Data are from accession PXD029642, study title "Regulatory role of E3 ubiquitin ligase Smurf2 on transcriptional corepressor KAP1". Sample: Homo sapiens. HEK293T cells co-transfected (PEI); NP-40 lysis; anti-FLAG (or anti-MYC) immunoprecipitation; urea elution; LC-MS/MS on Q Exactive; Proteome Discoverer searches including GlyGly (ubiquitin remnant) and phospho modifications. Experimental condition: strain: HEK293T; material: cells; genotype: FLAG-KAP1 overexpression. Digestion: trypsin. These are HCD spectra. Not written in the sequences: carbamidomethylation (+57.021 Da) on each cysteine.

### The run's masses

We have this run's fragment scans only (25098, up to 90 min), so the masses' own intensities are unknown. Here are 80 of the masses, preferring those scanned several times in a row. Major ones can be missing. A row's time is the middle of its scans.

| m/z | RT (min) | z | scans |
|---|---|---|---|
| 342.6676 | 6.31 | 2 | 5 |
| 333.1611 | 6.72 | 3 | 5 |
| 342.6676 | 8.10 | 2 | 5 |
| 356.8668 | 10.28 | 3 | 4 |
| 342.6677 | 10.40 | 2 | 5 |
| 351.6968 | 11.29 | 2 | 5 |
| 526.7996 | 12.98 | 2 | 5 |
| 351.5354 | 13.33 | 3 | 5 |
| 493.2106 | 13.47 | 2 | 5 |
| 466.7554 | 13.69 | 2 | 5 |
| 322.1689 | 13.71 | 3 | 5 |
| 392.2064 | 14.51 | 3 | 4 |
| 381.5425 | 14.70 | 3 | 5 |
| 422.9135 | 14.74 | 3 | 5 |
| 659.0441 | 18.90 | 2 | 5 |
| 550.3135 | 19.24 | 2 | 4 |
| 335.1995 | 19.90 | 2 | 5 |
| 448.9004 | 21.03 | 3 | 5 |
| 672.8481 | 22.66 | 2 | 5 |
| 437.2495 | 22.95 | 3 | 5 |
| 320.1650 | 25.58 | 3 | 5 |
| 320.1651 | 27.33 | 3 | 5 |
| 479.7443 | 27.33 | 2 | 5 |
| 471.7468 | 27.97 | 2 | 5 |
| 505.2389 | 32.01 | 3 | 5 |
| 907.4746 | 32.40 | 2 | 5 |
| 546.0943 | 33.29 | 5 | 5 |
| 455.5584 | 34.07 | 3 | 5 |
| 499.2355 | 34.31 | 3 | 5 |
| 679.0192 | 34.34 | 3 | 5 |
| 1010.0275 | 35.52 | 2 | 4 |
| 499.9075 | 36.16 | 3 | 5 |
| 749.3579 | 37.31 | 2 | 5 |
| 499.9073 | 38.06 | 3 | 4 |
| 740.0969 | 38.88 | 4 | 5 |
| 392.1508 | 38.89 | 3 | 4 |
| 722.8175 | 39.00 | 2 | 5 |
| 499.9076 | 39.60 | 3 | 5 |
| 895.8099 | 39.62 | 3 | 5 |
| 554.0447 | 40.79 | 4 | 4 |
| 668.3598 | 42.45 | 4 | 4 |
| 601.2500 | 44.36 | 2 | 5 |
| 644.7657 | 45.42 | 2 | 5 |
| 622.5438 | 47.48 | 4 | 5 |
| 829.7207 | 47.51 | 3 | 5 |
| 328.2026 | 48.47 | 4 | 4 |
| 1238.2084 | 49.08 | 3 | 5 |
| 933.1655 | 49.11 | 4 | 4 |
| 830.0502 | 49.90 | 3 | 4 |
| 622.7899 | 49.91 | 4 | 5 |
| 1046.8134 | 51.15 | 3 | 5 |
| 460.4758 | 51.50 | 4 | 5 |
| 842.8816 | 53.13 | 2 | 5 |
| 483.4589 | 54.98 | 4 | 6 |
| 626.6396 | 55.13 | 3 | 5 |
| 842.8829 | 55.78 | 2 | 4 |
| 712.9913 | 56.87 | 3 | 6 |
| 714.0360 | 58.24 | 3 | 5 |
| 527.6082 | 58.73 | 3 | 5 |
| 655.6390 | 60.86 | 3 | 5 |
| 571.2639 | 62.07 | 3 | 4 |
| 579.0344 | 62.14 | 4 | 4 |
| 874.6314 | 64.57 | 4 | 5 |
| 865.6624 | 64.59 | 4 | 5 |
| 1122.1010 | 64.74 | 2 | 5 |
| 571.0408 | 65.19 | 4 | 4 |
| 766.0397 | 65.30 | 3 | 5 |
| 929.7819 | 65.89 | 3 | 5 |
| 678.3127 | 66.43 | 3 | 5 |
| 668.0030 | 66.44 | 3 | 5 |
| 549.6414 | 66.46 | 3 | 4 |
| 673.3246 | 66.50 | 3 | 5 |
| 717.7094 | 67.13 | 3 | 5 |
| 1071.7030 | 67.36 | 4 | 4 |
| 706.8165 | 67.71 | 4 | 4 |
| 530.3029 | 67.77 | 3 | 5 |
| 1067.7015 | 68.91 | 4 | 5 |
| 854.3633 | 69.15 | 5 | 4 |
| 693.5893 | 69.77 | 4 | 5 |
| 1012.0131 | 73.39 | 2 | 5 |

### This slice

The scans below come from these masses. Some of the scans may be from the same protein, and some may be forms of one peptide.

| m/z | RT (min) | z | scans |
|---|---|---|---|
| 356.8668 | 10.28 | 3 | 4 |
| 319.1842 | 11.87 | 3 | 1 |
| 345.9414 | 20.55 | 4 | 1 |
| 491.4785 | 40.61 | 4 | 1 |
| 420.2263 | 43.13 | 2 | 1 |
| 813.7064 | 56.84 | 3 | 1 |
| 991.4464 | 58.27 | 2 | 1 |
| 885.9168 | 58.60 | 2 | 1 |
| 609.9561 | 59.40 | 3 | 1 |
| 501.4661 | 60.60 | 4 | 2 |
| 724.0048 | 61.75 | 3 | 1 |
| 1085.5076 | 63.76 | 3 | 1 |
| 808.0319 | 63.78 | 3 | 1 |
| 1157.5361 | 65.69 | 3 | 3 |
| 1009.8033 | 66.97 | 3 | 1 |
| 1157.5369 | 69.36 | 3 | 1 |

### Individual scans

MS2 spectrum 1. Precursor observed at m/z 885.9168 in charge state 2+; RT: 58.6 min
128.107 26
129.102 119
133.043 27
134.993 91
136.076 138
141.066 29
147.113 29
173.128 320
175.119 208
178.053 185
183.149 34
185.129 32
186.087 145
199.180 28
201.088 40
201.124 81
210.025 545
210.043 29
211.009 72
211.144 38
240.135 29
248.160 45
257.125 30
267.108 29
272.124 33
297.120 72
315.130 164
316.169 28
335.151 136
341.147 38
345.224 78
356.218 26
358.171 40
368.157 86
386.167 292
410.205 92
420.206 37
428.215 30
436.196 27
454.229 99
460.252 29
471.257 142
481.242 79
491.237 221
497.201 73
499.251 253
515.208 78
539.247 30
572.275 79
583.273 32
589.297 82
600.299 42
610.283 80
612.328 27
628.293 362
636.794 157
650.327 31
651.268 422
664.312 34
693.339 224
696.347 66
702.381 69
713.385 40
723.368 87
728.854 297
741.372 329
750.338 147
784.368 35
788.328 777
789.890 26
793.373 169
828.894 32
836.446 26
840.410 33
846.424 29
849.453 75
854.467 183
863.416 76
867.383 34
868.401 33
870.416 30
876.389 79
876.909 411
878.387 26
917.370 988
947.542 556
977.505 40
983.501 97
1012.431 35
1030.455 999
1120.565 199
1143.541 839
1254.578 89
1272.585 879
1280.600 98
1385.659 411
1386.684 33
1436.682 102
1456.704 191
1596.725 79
Peak assignments:
y1 +R: 175.119
y2 +C: 335.151
y4 +GV: 491.237
y5 +C: 651.268
y6 +H: 788.328
y7 +E: 917.370
y8 +L: 1030.455
y9 +L: 1143.541
y9 2+: 572.275
y10 +E: 1272.585
y10 2+: 636.794
y11 +L: 1385.659
y11 2+: 693.339
y12 +A: 1456.704
y12 2+: 728.854
y13 2+ +E: 793.373
y14 2+ +A: 828.894
b3 +GGA: 186.087
b4 +E: 315.130
b5 +A: 386.167
b6 +L: 499.251
b7 +E: 628.293
b8 +L: 741.372
b9 +L: 854.467
b10 +E: 983.501
b11 +H: 1120.565
b12 +C: 1280.600
b14 +GV: 1436.682
b15 +C: 1596.725
y10-H2O: 1254.578
y13-H2O 2+: 784.368
b4-H2O: 297.120
b5-H2O: 368.157
b6-H2O: 481.242
b7-H2O: 610.283
b8-H2O: 723.368
b9-H2O: 836.446
a5: 358.171
a6: 471.257
a7: 600.299
a8: 713.385
precursor-H2O 2+: 876.909
internal AL: 185.129
internal AE: 201.088
internal EH: 267.108
internal AEA: 272.124
internal LEL: 356.218
imm C(cam): 133.043
ID: GGAEALELLEHCGVCR
ID confidence: 99%
Other possibilities: none

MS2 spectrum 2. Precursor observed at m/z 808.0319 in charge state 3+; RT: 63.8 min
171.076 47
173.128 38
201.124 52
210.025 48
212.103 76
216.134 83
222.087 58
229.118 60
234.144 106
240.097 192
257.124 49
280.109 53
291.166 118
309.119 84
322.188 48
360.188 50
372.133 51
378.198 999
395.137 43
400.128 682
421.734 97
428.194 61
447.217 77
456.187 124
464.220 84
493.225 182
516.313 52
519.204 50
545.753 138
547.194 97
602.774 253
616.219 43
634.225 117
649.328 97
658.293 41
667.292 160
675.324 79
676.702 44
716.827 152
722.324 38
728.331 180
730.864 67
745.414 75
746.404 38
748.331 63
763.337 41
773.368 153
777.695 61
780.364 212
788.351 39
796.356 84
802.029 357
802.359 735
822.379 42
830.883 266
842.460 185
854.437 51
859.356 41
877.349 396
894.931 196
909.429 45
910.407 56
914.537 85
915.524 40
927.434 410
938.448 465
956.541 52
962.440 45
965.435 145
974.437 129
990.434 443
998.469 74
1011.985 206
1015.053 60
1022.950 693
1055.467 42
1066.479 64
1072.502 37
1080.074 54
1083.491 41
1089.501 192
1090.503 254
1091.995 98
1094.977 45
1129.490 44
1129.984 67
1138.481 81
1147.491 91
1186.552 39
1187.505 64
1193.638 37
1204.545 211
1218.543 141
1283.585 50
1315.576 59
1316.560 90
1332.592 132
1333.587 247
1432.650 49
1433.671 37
Peak assignments:
y2 +SK: 234.144
y3 +G: 291.166
y4 +S: 378.198
y5 +D: 493.225
y6 +R: 649.328
y7 +M: 780.364
y8 +F: 927.434
y8 2+: 464.220
y9 +Y: 1090.503
y9 2+: 545.753
y10 +N: 1204.545
y10 2+: 602.774
y11 +E: 1333.587
y11 2+: 667.292
y12 +V: 1432.650
y12 2+: 716.827
y13 2+ +I: 773.368
y14 2+ +D: 830.883
y15 2+ +K: 894.931
y16 2+ +S: 938.448
y17 2+ +F: 1011.985
y18 2+ +C: 1091.995
y18 3+: 728.331
b2 +[Gln->pyro-Glu]-QQ: 240.097
b3 +C: 400.128
b4 +F: 547.194
b5 +S: 634.225
b7 +KD: 877.349
b8 +I: 990.434
b9 +V: 1089.501
b10 +E: 1218.543
b11 +N: 1332.592
b12 2+ +Y: 748.331
b15 2+ +FMR: 965.435
b16 2+ +D: 1022.950
b18 2+ +SG: 1094.977
b19 2+ +S: 1138.481
y2-H2O: 216.134
y4-H2O: 360.188
y7-NH3: 763.337
y8-H2O: 909.429
y8-NH3: 910.407
y10-NH3: 1187.505
y11-NH3: 1316.560
y14-NH3 2+: 822.379
y18-NH3 2+: 1083.491
b2-H2O: 222.087
b5-H2O: 616.219
b11-NH3: 1315.576
b11-NH3 2+: 658.293
b19-H2O 2+: 1129.490
b19-NH3 2+: 1129.984
a2: 212.103
a3: 372.133
a4: 519.204
a8: 962.440
precursor-H2O 3+: 802.029
precursor-NH3 3+: 802.359
internal DI-CO: 201.124
internal DI: 229.118
internal CFS: 395.137
ID: [Gln->pyro-Glu]-QQCFSKDIVENYFMRDSGSK
ID confidence: 99%
Other possibilities: none

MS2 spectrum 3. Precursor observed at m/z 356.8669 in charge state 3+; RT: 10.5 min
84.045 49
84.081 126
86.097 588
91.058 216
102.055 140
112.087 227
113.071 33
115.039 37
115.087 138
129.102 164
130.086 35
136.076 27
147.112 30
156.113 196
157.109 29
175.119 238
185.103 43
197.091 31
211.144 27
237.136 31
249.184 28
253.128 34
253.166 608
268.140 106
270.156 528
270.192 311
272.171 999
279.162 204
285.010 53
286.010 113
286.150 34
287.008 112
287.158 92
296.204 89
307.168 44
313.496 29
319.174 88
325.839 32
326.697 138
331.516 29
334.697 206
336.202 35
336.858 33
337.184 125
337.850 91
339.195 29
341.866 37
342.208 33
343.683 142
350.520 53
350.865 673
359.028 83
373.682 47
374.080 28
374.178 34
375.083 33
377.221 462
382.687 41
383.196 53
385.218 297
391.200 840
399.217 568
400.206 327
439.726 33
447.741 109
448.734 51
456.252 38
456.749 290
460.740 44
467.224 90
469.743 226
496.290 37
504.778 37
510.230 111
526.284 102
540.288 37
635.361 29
Peak assignments:
y1 +R: 175.119
y2 +P: 272.171
y4 2+ +RE: 279.162
y5 2+ +E: 343.683
y6 2+ +P[Oxidation]: 400.206
y7 3+ +R: 319.174
b2 +LR: 270.192
b5 2+ +P[Oxidation]ER: 334.697
b6 2+ +E: 399.217
b7 2+ +P: 447.741
y1-H2O: 157.109
y4-NH3: 540.288
y4-H2O 2+: 270.156
y6-H2O 2+: 391.200
y7-NH3 2+: 469.743
b2-NH3: 253.166
precursor-H2O 3+: 350.865
internal ER-H2O: 268.140
internal ER: 286.150
imm E-H2O: 84.045
imm L/I: 86.097
imm E: 102.055
imm R-NH3: 112.087
ID: LRP[Oxidation]EREPR
ID confidence: 65%
Other possibilities: none

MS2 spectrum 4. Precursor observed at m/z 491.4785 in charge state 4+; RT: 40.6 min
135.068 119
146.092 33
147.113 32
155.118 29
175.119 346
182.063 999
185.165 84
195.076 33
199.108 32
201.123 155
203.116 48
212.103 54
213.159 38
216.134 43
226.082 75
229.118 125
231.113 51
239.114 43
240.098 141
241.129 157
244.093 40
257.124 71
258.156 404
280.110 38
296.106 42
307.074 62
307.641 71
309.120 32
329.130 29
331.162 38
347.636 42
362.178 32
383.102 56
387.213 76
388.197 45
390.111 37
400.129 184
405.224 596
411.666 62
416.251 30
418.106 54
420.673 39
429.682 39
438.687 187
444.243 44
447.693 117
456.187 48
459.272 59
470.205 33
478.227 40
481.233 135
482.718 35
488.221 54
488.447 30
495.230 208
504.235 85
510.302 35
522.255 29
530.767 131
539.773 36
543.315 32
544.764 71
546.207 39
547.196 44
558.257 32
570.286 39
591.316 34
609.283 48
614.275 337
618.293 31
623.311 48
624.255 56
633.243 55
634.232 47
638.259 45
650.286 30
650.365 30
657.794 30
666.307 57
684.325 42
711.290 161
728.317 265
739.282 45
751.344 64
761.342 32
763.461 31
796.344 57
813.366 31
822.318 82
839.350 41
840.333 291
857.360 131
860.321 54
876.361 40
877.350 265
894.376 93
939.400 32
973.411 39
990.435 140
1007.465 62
Peak assignments: none
ID: no peptide assigned

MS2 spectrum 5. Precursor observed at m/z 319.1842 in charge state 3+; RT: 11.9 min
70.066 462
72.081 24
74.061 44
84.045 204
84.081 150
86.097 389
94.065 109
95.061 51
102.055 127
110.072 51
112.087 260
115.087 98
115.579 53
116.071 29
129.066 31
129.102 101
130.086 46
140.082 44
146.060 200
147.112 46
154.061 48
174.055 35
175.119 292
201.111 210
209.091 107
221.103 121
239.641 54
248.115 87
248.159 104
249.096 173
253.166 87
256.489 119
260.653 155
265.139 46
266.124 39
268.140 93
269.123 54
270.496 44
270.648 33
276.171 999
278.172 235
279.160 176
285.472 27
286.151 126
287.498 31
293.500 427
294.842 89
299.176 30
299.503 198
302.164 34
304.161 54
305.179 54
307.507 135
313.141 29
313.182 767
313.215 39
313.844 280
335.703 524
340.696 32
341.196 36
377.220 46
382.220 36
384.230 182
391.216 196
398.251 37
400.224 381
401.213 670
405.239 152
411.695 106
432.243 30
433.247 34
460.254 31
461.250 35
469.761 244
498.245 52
Peak assignments:
y1 +R: 175.119
y2 +E: 304.161
y3 +P: 401.213
y3 2+: 201.111
y4 2+ +R: 279.160
y5 2+ +L: 335.703
y6 3+ +R: 276.171
b2 +ER: 286.151
b4 2+ +LR: 278.172
b6 2+ +PE: 391.216
y4-NH3 2+: 270.648
y6-NH3 2+: 405.239
b2-H2O: 268.140
b2-NH3: 269.123
a1: 102.055
precursor-H2O 3+: 313.182
imm P: 70.066
imm E-H2O: 84.045
imm L/I: 86.097
imm R-NH3: 112.087
ID: ERLRPER
ID confidence: 90%
Other possibilities: none

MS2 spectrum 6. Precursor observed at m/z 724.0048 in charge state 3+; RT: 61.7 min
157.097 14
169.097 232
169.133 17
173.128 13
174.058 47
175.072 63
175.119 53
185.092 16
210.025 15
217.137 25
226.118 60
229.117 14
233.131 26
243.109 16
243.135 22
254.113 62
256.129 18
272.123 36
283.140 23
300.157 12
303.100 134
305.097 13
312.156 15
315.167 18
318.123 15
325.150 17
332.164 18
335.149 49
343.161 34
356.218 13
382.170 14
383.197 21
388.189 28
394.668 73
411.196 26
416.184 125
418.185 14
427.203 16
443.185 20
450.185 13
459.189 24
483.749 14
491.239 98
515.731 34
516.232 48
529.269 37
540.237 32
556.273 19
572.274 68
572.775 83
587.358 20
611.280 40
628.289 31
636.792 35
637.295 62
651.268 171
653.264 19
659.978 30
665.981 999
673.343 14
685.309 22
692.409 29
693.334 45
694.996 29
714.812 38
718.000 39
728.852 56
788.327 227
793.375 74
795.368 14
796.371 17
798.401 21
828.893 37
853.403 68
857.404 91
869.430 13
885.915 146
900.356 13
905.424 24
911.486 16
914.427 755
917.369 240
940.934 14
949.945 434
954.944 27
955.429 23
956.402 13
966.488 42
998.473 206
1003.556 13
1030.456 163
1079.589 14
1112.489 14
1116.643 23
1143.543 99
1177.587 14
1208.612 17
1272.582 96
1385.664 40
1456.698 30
Compared with scan 1, this peptide measures about 399.17 Da heavier. Recurring here: that scan's y10, y10 2+, y11, y11 2+, y12, y12 2+, y13 2+ and y14 2+.
Peak assignments:
y1 +R: 175.119
y2 +C: 335.149
y4 +GV: 491.239
y5 +C: 651.268
y6 +H: 788.327
y6 2+: 394.668
y7 +E: 917.369
y7 2+: 459.189
y8 +L: 1030.456
y8 2+: 515.731
y9 +L: 1143.543
y9 2+: 572.274
y10 +E: 1272.582
y10 2+: 636.792
y11 +L: 1385.664
y11 2+: 693.334
y12 +A: 1456.698
y12 2+: 728.852
y13 2+ +E: 793.375
y14 2+ +A: 828.893
y15 2+ +G: 857.404
y16 2+ +G: 885.915
y17 2+ +G: 914.427
y18 2+ +A: 949.945
y19 2+ +P: 998.473
y19 3+: 665.981
y20 3+ +S: 694.996
b2 +SS: 175.072
b3 +P: 272.123
b4 +A: 343.161
y2-NH3: 318.123
y7-H2O 2+: 450.185
y17-H2O 2+: 905.424
y18-H2O 2+: 940.934
b3-H2O: 254.113
b4-H2O: 325.150
b5-H2O: 382.170
a4: 315.167
precursor-H2O 3+: 718.000
internal GV: 157.097
internal PA: 169.097
internal SP: 185.092
internal PAG: 226.118
internal AGGG: 243.109
internal LE: 243.135
internal SPA: 256.129
internal PAGG: 283.140
internal LEL: 356.218
internal PAGGGA: 411.196
y9 2+ M+1: 572.775
ID: SSPAGGGAEALELLEHCGVCR
ID confidence: 99%
Other possibilities: none

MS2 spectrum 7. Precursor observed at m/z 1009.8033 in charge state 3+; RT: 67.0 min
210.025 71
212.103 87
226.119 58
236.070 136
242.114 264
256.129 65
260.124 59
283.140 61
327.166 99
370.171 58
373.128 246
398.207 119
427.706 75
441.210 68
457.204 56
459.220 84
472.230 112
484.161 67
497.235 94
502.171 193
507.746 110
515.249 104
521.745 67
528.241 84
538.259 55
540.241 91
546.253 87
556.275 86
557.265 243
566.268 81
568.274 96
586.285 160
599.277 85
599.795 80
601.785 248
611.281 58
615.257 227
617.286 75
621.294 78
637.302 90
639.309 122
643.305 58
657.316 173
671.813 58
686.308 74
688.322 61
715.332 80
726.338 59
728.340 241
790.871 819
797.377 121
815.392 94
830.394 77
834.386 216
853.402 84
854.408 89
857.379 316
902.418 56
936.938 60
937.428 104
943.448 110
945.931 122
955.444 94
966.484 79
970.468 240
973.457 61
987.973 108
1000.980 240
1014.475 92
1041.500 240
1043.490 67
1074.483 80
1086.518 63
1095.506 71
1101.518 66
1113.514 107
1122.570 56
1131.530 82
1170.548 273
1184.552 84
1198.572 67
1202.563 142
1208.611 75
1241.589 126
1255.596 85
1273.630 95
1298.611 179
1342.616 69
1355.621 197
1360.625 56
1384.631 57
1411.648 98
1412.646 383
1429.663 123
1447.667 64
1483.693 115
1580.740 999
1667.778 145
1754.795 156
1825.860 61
Peak assignments:
y2 +CG: 236.070
y3 +H: 373.128
y4 +E: 502.171
y5 +L: 615.257
y6 +L: 728.340
y7 +E: 857.379
y8 +L: 970.468
y9 +A: 1041.500
y10 +E: 1170.548
y11 +A: 1241.589
y11 2+: 621.294
y12 +G: 1298.611
y13 +G: 1355.621
y14 +G: 1412.646
y15 +A: 1483.693
y16 +P: 1580.740
y16 2+: 790.871
y17 +S: 1667.778
y17 2+: 834.386
y18 +S: 1754.795
y19 +A: 1825.860
y31 2+: 1384.631
b3 +STA: 260.124
b6 +PSA: 515.249
b7 +A: 586.285
b8 +A: 657.316
b10 +SA: 815.392
b11 +S: 902.418
b12 +A: 973.457
b14 +SA: 1131.530
b15 +A: 1202.563
b17 +AS: 1360.625
b18 +S: 1447.667
y4-H2O: 484.161
b3-H2O: 242.114
b6-H2O: 497.235
b7-H2O: 568.274
b8-H2O: 639.309
b9-H2O: 726.338
b10-H2O: 797.377
b12-H2O: 955.444
b14-H2O: 1113.514
b15-H2O: 1184.552
b16-H2O: 1255.596
b17-H2O: 1342.616
b18-H2O: 1429.663
internal PAG: 226.119
internal APS: 256.129
internal PAGG: 283.140
internal APSA: 327.166
ID: STAPSAAASASASAAASSPAGGGAEALELLEHCG
ID confidence: 99%
Other possibilities: none

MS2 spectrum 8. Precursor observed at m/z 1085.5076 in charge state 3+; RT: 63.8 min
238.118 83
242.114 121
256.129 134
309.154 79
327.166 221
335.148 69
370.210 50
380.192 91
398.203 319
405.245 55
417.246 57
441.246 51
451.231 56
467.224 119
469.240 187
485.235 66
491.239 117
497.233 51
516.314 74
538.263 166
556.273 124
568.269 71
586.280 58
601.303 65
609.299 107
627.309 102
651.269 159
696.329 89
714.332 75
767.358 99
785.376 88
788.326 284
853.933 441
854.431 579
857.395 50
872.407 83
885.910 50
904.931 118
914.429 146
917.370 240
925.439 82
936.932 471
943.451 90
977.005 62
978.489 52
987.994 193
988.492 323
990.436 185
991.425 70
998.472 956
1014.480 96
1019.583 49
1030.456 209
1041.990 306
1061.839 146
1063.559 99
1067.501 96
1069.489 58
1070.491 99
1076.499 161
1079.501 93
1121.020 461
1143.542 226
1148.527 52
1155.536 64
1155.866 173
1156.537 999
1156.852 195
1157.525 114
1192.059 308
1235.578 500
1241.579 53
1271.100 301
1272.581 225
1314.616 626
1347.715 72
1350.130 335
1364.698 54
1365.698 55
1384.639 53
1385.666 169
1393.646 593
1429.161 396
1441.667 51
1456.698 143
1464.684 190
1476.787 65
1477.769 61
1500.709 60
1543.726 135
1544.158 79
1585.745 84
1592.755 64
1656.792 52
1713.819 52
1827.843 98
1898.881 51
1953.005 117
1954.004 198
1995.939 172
Relative to scan 6, the neutral mass is about 1084.51 Da heavier. The peaks in common include that scan's y9, y10, y11, y12, y15 2+, y16 2+, y17 2+ and y19 2+. Shifted by that mass, divided by the ion's charge: scan 6's y11 2+ to 1235.578 (y25 2+ here), y12 2+ to 1271.100 (y26 2+ here).
Peak assignments:
y2 +CR: 335.148
y4 +GV: 491.239
y5 +C: 651.269
y6 +H: 788.326
y7 +E: 917.370
y8 +L: 1030.456
y9 +L: 1143.542
y10 +E: 1272.581
y11 +L: 1385.666
y12 +A: 1456.698
y13 +E: 1585.745
y14 +A: 1656.792
y15 +G: 1713.819
y15 2+: 857.395
y16 2+ +G: 885.910
y17 +G: 1827.843
y17 2+: 914.429
y18 +A: 1898.881
y19 +P: 1995.939
y19 2+: 998.472
y20 2+ +S: 1041.990
y22 2+ +AS: 1121.020
y23 2+ +A: 1156.537
y24 2+ +A: 1192.059
y25 2+ +S: 1235.578
y26 2+ +A: 1271.100
y27 2+ +S: 1314.616
y28 2+ +A: 1350.130
y29 2+ +S: 1393.646
y30 2+ +A: 1429.161
y31 2+ +A: 1464.684
y33 2+ +SA: 1543.726
b3 +APS: 256.129
b4 +A: 327.166
b5 +A: 398.203
b6 +A: 469.240
b7 +S: 556.273
b8 +A: 627.309
b9 +S: 714.332
b10 +A: 785.376
b11 +S: 872.407
b12 +A: 943.451
b13 +A: 1014.480
y21-H2O 2+: 1076.499
y29-H2O 2+: 1384.639
b3-H2O: 238.118
b4-H2O: 309.154
b5-H2O: 380.192
b6-H2O: 451.231
b7-H2O: 538.263
b8-H2O: 609.299
b9-H2O: 696.329
b10-H2O: 767.358
b12-H2O: 925.439
b14-H2O: 1067.501
b16-H2O: 1241.579
a5: 370.210
a6: 441.246
precursor-H2O 3+: 1079.501
internal PSAAAS: 485.235
ID: APSAAASASASAAASSPAGGGAEALELLEHCGVCR
ID confidence: 99%
Other possibilities: none

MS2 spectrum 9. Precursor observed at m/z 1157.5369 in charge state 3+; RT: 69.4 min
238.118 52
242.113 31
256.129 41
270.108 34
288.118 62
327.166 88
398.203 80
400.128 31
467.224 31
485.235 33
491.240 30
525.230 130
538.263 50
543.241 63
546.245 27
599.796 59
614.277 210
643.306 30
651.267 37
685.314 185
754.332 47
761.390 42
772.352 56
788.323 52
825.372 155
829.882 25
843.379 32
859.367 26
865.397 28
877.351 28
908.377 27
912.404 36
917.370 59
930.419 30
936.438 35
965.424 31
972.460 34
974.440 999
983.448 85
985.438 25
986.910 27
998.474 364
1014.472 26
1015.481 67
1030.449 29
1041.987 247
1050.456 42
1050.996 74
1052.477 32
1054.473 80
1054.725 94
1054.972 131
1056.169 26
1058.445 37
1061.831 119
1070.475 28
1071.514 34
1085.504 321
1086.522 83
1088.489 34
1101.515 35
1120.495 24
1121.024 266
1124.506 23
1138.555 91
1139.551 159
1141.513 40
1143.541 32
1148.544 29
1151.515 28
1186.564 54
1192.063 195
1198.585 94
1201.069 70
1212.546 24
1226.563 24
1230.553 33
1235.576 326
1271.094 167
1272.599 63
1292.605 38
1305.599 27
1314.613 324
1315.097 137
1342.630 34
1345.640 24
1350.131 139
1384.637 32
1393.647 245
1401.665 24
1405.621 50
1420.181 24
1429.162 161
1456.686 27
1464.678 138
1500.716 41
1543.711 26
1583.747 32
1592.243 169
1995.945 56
Relative to scan 8, this peptide measures about 216.09 Da heavier. Shared peaks include that scan's y25 2+, y26 2+, y27 2+, y28 2+, y29 2+, y30 2+, y31 2+ and y33 2+. Moved by the same mass: scan 8's b4 to 543.241 (b6 here), b5 to 614.277 (b7 here), b6 to 685.314 (b8 here), b7 to 772.352 (b9 here), b8 to 843.379 (b10 here).
Peak assignments:
y4: 491.240
y5 +C: 651.267
y6 +H: 788.323
y7 +E: 917.370
y8 +L: 1030.449
y9 +L: 1143.541
y10 +E: 1272.599
y12 +AL: 1456.686
y19: 1995.945
y19 2+: 998.474
y20 2+ +S: 1041.987
y21 2+ +S: 1085.504
y22 2+ +A: 1121.024
y24 2+ +AA: 1192.063
y25 2+ +S: 1235.576
y26 2+ +A: 1271.094
y27 2+ +S: 1314.613
y28 2+ +A: 1350.131
y29 2+ +S: 1393.647
y30 2+ +A: 1429.162
y31 2+ +A: 1464.678
y33 2+ +SA: 1543.711
y34 2+ +P: 1592.243
y34 3+: 1061.831
b3 +[Formyl]-STA: 288.118
b6 +PSA: 543.241
b7 +A: 614.277
b8 +A: 685.314
b9 +S: 772.352
b10 +A: 843.379
b11 +S: 930.419
b13 +AS: 1088.489
b15 +AA: 1230.553
y25-H2O 2+: 1226.563
y27-H2O 2+: 1305.599
y29-H2O 2+: 1384.637
y34-NH3 2+: 1583.747
b3-H2O: 270.108
b6-H2O: 525.230
b9-H2O: 754.332
b10-H2O: 825.372
b11-H2O: 912.404
b12-H2O: 983.448
b13-H2O: 1070.475
b14-H2O: 1141.513
b15-H2O: 1212.546
b32-H2O 2+: 1401.665
internal APS-H2O: 238.118
internal APS: 256.129
internal APSA: 327.166
internal PSAAA: 398.203
internal PSAAAS: 485.235
ID: [Formyl]-STAPSAAASASASAAASSPAGGGAEALELLEHCGVCR
ID confidence: 75%
Other possibilities: S[Formyl]TAPSAAASASASAAASSPAGGGAEALELLEHCGVCR (10%); ST[Formyl]APSAAASASASAAASSPAGGGAEALELLEHCGVCR (5%)

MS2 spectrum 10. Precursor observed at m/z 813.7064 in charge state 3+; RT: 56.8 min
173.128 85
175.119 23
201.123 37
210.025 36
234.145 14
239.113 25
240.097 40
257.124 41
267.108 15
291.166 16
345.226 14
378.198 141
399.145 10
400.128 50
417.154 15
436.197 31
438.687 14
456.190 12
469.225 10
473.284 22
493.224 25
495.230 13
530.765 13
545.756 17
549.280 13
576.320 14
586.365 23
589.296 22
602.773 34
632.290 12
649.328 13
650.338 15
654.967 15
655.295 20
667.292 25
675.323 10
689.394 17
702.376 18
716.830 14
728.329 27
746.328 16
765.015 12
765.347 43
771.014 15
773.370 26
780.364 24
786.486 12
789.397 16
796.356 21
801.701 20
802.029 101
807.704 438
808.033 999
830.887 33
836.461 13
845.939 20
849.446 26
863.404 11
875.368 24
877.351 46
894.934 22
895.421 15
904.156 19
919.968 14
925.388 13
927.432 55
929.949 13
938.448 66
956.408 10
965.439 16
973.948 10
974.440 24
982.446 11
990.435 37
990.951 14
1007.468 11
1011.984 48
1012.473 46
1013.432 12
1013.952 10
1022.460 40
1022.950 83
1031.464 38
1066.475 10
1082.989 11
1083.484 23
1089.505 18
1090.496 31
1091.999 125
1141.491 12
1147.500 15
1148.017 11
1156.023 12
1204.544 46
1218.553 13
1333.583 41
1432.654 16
Against scan 2, this peptide measures about 17.02 Da heavier. The peaks in common include that scan's y12, y12 2+, y13 2+, y14 2+, y15 2+, y16 2+, y17 2+ and y18 2+. Moved by the same mass, divided by the ion's charge: that scan's b2 to 257.124, b3 to 417.154, b8 to 1007.468, b15 2+ to 973.948, b16 2+ to 1031.464.
Peak assignments:
y2 +SK: 234.145
y3 +G: 291.166
y4 +S: 378.198
y5 +D: 493.224
y6 +R: 649.328
y7 +M: 780.364
y8 +F: 927.432
y9 +Y: 1090.496
y9 2+: 545.756
y10 +N: 1204.544
y10 2+: 602.773
y11 +E: 1333.583
y11 2+: 667.292
y12 +V: 1432.654
y12 2+: 716.830
y13 2+ +I: 773.370
y14 2+ +D: 830.887
y15 2+ +K: 894.934
y16 2+ +S: 938.448
y17 2+ +F: 1011.984
y18 2+ +C: 1091.999
y19 2+ +Q: 1156.023
b2 +QQ: 257.124
b3 +C: 417.154
b8: 1007.468
b15 2+: 973.948
b16 2+ +D: 1031.464
y18-H2O 2+: 1082.989
y18-NH3 2+: 1083.484
y19-NH3 2+: 1147.500
b2-H2O: 239.113
b2-NH3: 240.097
b3-H2O: 399.145
b3-NH3: 400.128
b7-NH3: 877.351
b7-H2O 2+: 438.687
b8-NH3: 990.435
b8-H2O 2+: 495.230
b9-NH3: 1089.505
b10-NH3: 1218.553
b15-NH3 2+: 965.439
b16-H2O 2+: 1022.460
b16-NH3 2+: 1022.950
b17-NH3 2+: 1066.475
precursor-H2O 3+: 807.704
precursor-NH3 3+: 808.033
ID: QQCFSKDIVENYFMRDSGSK
ID confidence: 99%
Other possibilities: none

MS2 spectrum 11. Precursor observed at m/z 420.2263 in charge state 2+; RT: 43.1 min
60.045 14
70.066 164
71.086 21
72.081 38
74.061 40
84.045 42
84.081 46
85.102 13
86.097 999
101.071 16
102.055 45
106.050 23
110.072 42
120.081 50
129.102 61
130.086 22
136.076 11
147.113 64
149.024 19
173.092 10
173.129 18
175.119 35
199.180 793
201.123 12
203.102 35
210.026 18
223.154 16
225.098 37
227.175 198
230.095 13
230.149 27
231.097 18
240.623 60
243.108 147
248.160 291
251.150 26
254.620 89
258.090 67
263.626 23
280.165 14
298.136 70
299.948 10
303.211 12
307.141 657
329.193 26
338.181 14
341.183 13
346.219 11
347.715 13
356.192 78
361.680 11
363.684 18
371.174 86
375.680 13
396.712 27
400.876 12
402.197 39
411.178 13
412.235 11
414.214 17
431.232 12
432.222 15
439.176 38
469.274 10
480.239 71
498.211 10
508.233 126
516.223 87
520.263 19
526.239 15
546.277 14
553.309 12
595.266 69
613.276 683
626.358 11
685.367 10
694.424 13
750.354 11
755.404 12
Peak assignments:
y1 +S: 106.050
y2 +H: 243.108
y3 +L: 356.192
y4 +C: 516.223
y5 +P: 613.276
y5 2+: 307.141
y6 2+ +L: 363.684
b2 +LL: 227.175
y2-H2O: 225.098
y3-H2O: 338.181
y4-H2O: 498.211
y5-H2O: 595.266
y5-H2O 2+: 298.136
a2: 199.180
internal LH-CO: 223.154
internal PC-CO: 230.095
internal LH: 251.150
internal PC: 258.090
internal LPC: 371.174
internal CLH: 411.178
internal PCLH: 508.233
imm S: 60.045
imm P: 70.066
imm L/I: 86.097
imm H: 110.072
ID: LLPCLHS
ID confidence: 99%
Other possibilities: none

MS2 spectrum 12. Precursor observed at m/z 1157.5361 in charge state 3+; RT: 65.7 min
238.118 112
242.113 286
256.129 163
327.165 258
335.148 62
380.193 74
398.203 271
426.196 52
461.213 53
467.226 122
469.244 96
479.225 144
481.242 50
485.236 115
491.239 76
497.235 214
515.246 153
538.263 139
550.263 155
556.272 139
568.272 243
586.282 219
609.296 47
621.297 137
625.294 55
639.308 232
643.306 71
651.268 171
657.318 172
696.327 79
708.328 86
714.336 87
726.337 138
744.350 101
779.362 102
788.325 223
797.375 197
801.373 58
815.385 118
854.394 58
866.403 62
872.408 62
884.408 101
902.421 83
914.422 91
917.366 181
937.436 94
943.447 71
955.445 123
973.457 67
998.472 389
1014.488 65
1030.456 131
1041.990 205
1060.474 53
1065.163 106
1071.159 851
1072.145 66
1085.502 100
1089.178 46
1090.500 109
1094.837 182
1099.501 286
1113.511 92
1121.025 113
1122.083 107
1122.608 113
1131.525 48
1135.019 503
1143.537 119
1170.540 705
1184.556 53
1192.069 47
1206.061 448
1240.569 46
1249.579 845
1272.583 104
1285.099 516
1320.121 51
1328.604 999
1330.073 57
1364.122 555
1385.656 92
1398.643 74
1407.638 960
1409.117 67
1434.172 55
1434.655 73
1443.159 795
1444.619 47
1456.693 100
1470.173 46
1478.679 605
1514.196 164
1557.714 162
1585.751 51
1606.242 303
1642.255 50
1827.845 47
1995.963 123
Relative to scan 8, this peptide measures about 216.09 Da heavier. Recurring here: scan 8's y10, y11, y12, y13, y17, y17 2+, y19 2+ and y20 2+.
Peak assignments:
y2 +CR: 335.148
y4 +GV: 491.239
y5 +C: 651.268
y6 +H: 788.325
y7 +E: 917.366
y8 +L: 1030.456
y9 +L: 1143.537
y10 +E: 1272.583
y11 +L: 1385.656
y12 +A: 1456.693
y13 +E: 1585.751
y17: 1827.845
y17 2+: 914.422
y19 2+ +PA: 998.472
y20 2+ +S: 1041.990
y21 2+ +S[Formyl]: 1099.501
y22 2+ +A: 1135.019
y23 2+ +A: 1170.540
y24 2+ +A: 1206.061
y25 2+ +S: 1249.579
y26 2+ +A: 1285.099
y27 2+ +S: 1328.604
y28 2+ +A: 1364.122
y29 2+ +S: 1407.638
y30 2+ +A: 1443.159
y31 2+ +A: 1478.679
y32 2+ +A: 1514.196
y33 2+ +S: 1557.714
y34 2+ +P: 1606.242
y34 3+: 1071.159
y35 3+ +A: 1094.837
b6: 515.246
b7 +A: 586.282
b8 +A: 657.318
b9 +S: 744.350
b10 +A: 815.385
b11 +S: 902.421
b12 +A: 973.457
b14 +SA: 1131.525
y21-H2O 2+: 1090.500
y25-H2O 2+: 1240.569
y29-H2O 2+: 1398.643
y30-NH3 2+: 1434.655
y31-NH3 2+: 1470.173
b3-H2O: 242.113
b5-H2O: 426.196
b6-H2O: 497.235
b7-H2O: 568.272
b8-H2O: 639.308
b9-H2O: 726.337
b10-H2O: 797.375
b11-H2O: 884.408
b12-H2O: 955.445
b14-H2O: 1113.511
b15-H2O: 1184.556
internal APS-H2O: 238.118
internal APS: 256.129
internal APSA: 327.165
internal LEH: 380.193
internal PSAAA: 398.203
internal PSAAAS: 485.236
ID: STAPSAAASASASAAAS[Formyl]SPAGGGAEALELLEHCGVCR
ID confidence: 80%
Other possibilities: STAPSAAASASASAAASS[Formyl]PAGGGAEALELLEHCGVCR (5%)

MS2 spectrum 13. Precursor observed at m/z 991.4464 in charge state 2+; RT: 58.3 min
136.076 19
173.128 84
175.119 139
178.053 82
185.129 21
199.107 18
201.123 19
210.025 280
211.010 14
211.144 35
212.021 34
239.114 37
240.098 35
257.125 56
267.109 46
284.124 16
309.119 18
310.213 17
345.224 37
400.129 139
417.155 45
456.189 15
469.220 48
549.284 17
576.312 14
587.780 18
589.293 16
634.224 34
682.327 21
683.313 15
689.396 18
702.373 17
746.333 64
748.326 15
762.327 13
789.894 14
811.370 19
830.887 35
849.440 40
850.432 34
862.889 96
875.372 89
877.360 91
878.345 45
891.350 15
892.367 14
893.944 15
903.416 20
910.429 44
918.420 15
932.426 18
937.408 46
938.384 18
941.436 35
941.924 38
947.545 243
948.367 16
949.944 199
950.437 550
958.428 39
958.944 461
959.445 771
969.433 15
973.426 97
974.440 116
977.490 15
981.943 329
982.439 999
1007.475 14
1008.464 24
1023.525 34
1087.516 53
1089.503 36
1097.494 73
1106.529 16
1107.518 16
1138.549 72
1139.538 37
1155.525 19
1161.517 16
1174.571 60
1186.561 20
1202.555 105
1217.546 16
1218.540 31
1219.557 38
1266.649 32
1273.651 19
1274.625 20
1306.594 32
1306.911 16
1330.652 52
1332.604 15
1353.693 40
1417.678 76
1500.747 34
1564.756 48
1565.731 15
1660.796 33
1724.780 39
Peak assignments:
y1 +R: 175.119
y3 +FM[Oxidation]: 469.220
y5 +NY: 746.333
y6 +E: 875.372
y7 +V: 974.440
y8 +I: 1087.516
y9 +D: 1202.555
y10 +K: 1330.652
y11 +S: 1417.678
y12 +F: 1564.756
y13 +C: 1724.780
y13 2+: 862.889
b2 +QQ: 257.125
b3 +C: 417.155
b8: 1007.475
b9 +V: 1106.529
y5-CH4SO: 682.327
y6-CH4SO: 811.370
y8-CH4SO: 1023.525
y9-CH4SO: 1138.549
y10-CH4SO: 1266.649
y12-CH4SO: 1500.747
y14-NH3 2+: 918.420
b2-H2O: 239.114
b2-NH3: 240.098
b3-NH3: 400.129
b5-NH3: 634.224
b6-NH3: 762.327
b7-NH3: 877.360
b9-NH3: 1089.503
b10-H2O: 1217.546
b10-NH3: 1218.540
b11-NH3: 1332.604
b12-NH3 2+: 748.326
precursor-H2O 2+: 981.943
precursor-NH3 2+: 982.439
imm Y: 136.076
ID: QQCFSKDIVENYFM[Oxidation]R with an M+1 precursor
ID confidence: 90%
Other possibilities: none

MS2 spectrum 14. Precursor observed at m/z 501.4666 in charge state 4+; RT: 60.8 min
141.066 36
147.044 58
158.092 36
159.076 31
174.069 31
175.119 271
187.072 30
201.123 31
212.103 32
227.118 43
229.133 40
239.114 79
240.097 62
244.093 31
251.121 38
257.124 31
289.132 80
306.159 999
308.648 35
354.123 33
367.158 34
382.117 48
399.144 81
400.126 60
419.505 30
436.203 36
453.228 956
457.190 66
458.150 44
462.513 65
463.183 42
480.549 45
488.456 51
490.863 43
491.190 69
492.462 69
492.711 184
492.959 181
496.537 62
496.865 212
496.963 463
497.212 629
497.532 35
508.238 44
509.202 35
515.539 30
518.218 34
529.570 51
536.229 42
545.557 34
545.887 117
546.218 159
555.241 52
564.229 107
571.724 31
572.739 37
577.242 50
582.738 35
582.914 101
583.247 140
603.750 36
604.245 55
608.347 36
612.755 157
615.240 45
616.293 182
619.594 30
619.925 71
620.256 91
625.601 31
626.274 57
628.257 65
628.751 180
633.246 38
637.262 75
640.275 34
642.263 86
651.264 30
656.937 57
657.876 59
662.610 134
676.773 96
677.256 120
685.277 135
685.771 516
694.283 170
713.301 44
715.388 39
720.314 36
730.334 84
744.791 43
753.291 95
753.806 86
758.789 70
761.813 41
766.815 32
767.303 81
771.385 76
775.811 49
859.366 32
Peak assignments: none
ID: none found

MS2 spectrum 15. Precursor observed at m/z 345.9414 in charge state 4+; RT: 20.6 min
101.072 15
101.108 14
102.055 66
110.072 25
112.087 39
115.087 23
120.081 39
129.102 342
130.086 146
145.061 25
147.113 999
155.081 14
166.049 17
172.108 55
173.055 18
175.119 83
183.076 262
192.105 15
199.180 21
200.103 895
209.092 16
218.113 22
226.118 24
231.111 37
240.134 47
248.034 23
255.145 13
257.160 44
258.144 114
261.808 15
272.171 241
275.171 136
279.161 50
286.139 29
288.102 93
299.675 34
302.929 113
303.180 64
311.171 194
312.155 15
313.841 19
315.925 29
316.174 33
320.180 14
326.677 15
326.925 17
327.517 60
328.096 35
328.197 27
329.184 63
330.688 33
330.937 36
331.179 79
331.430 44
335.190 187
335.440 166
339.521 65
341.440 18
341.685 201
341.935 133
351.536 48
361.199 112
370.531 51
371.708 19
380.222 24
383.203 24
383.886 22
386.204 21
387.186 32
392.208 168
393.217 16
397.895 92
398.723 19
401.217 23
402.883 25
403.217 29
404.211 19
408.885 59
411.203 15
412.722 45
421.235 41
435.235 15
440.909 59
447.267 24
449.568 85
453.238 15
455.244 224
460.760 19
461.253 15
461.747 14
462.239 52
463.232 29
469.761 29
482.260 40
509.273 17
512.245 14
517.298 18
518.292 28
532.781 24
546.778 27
Peak assignments:
y1 +R: 175.119
y2 +P: 272.171
y3 +E: 401.217
y4 2+ +R: 279.161
y6 2+ +PE: 392.208
y6 3+: 261.808
y7 3+ +R: 313.841
y8 3+ +L: 351.536
y9 4+ +R: 302.929
b1 +[Carbamyl]-E: 173.055
b4 2+ +RLR: 299.675
b6 2+ +PE: 412.722
b7 3+ +R: 327.517
b8 3+ +E: 370.531
b9 3+ +P: 402.883
y2-NH3: 255.145
y3-H2O: 383.203
y3-H2O 2+: 192.105
y7-H2O 2+: 461.253
y7-NH3 2+: 461.747
y8-NH3 2+: 518.292
b6-NH3 2+: 404.211
b7-NH3 2+: 482.260
b8-NH3 2+: 546.778
a1: 145.061
precursor-H2O 4+: 341.440
precursor-NH3 4+: 341.685
imm E: 102.055
imm R-NH3: 112.087
y9 4+ M+1: 303.180
precursor-NH3 4+ M+1: 341.935
b9 3+ M+1: 403.217
ID: [Carbamyl]-ERLRPEREPR
ID confidence: 70%
Other possibilities: none

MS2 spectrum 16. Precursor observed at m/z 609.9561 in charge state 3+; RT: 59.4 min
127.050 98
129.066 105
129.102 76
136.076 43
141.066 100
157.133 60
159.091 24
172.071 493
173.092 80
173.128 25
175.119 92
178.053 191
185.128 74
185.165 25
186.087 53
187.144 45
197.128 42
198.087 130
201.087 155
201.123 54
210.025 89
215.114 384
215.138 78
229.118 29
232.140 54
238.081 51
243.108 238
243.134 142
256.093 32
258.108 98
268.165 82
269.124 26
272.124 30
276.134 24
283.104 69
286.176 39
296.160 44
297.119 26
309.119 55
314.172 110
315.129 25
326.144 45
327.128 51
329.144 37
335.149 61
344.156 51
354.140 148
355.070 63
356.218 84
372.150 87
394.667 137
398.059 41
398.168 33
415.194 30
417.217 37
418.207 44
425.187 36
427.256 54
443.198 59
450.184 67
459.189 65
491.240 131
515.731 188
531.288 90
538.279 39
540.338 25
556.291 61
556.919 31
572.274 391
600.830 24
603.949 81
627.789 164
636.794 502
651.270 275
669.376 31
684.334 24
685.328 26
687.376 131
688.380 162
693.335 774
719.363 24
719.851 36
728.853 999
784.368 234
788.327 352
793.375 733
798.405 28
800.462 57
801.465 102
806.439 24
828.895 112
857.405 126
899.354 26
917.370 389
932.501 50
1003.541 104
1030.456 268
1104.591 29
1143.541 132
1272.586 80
Compared with scan 1, this peptide measures about 57.03 Da heavier. Recurring here: scan 1's y9, y9 2+, y10, y10 2+, y11 2+, y12 2+, y13 2+ and y14 2+. Moved by the same mass: that scan's b3 to 243.108 (b4 here), b4 to 372.150 (b5 here), b8 to 798.405 (b9 here).
Peak assignments:
y1 +R: 175.119
y2 +C: 335.149
y4 +GV: 491.240
y5 +C: 651.270
y6 +H: 788.327
y6 2+: 394.667
y7 +E: 917.370
y7 2+: 459.189
y8 +L: 1030.456
y8 2+: 515.731
y9 +L: 1143.541
y9 2+: 572.274
y10 +E: 1272.586
y10 2+: 636.794
y11 2+ +L: 693.335
y12 2+ +A: 728.853
y13 2+ +E: 793.375
y14 2+ +A: 828.895
y15 2+ +G: 857.405
b3 +GGG: 172.071
b4 +A: 243.108
b5 +E: 372.150
b9: 798.405
y7-H2O: 899.354
y7-H2O 2+: 450.184
y10-H2O 2+: 627.789
y11-H2O 2+: 684.334
y12-H2O 2+: 719.851
y13-H2O 2+: 784.368
b5-H2O: 354.140
a4: 215.114
a5: 344.156
precursor-H2O 3+: 603.949
internal GA: 129.066
internal AL-CO: 157.133
internal AE-CO: 173.092
internal AL: 185.128
internal GGA: 186.087
internal AE: 201.087
internal LE-CO: 215.138
internal LE: 243.134
internal GAE: 258.108
internal AEA: 272.124
internal EAL-H2O: 296.160
internal EAL: 314.172
internal GGAE: 315.129
internal GAEA: 329.144
internal LEL: 356.218
internal ALEL: 427.256
ID: GGGAEALELLEHCGVCR
ID confidence: 99%
Other possibilities: none

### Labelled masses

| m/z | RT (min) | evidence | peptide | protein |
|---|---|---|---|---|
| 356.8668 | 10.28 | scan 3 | LRP[Oxidation]EREPR (uncertain) | TRIM28, if the peptide is right |
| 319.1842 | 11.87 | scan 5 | ERLRPER | TRIM28 |
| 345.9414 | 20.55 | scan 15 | [Carbamyl]-ERLRPEREPR (uncertain) | TRIM28, if the peptide is right |
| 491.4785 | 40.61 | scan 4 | unknown | - |
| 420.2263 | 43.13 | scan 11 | LLPCLHS | TRIM28 (or a close relative) |
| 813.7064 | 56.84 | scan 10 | QQCFSKDIVENYFMRDSGSK | TRIM28 |
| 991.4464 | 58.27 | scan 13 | QQCFSKDIVENYFM[Oxidation]R with an M+1 precursor | TRIM28 |
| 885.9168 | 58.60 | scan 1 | GGAEALELLEHCGVCR | TRIM28 |
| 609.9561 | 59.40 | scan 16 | GGGAEALELLEHCGVCR | TRIM28 |
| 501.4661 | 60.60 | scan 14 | unknown | - |
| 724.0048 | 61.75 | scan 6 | SSPAGGGAEALELLEHCGVCR | TRIM28 |
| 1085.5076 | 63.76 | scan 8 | APSAAASASASAAASSPAGGGAEALELLEHCGVCR | TRIM28 |
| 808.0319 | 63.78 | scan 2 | [Gln->pyro-Glu]-QQCFSKDIVENYFMRDSGSK | TRIM28 |
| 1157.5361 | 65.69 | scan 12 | STAPSAAASASASAAAS[Formyl]SPAGGGAEALELLEHCGVCR (site uncertain) | TRIM28 |
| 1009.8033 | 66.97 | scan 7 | STAPSAAASASASAAASSPAGGGAEALELLEHCG | TRIM28 |
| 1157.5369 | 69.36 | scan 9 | [Formyl]-STAPSAAASASASAAASSPAGGGAEALELLEHCGVCR (site uncertain) | TRIM28 |

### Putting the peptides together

- Scans 1, 2, 5, 6, 7, 8, 9, 10, 11, 12, 13 and 16: 10 peptides of Transcription intermediary factor 1-beta (TRIM28, Q13263). These scans cover residues 33-76, 80-86 and 122-141 of its 835 residues. 1 of the peptides could also come from a close relative. Scans 3 and 15 may belong here too.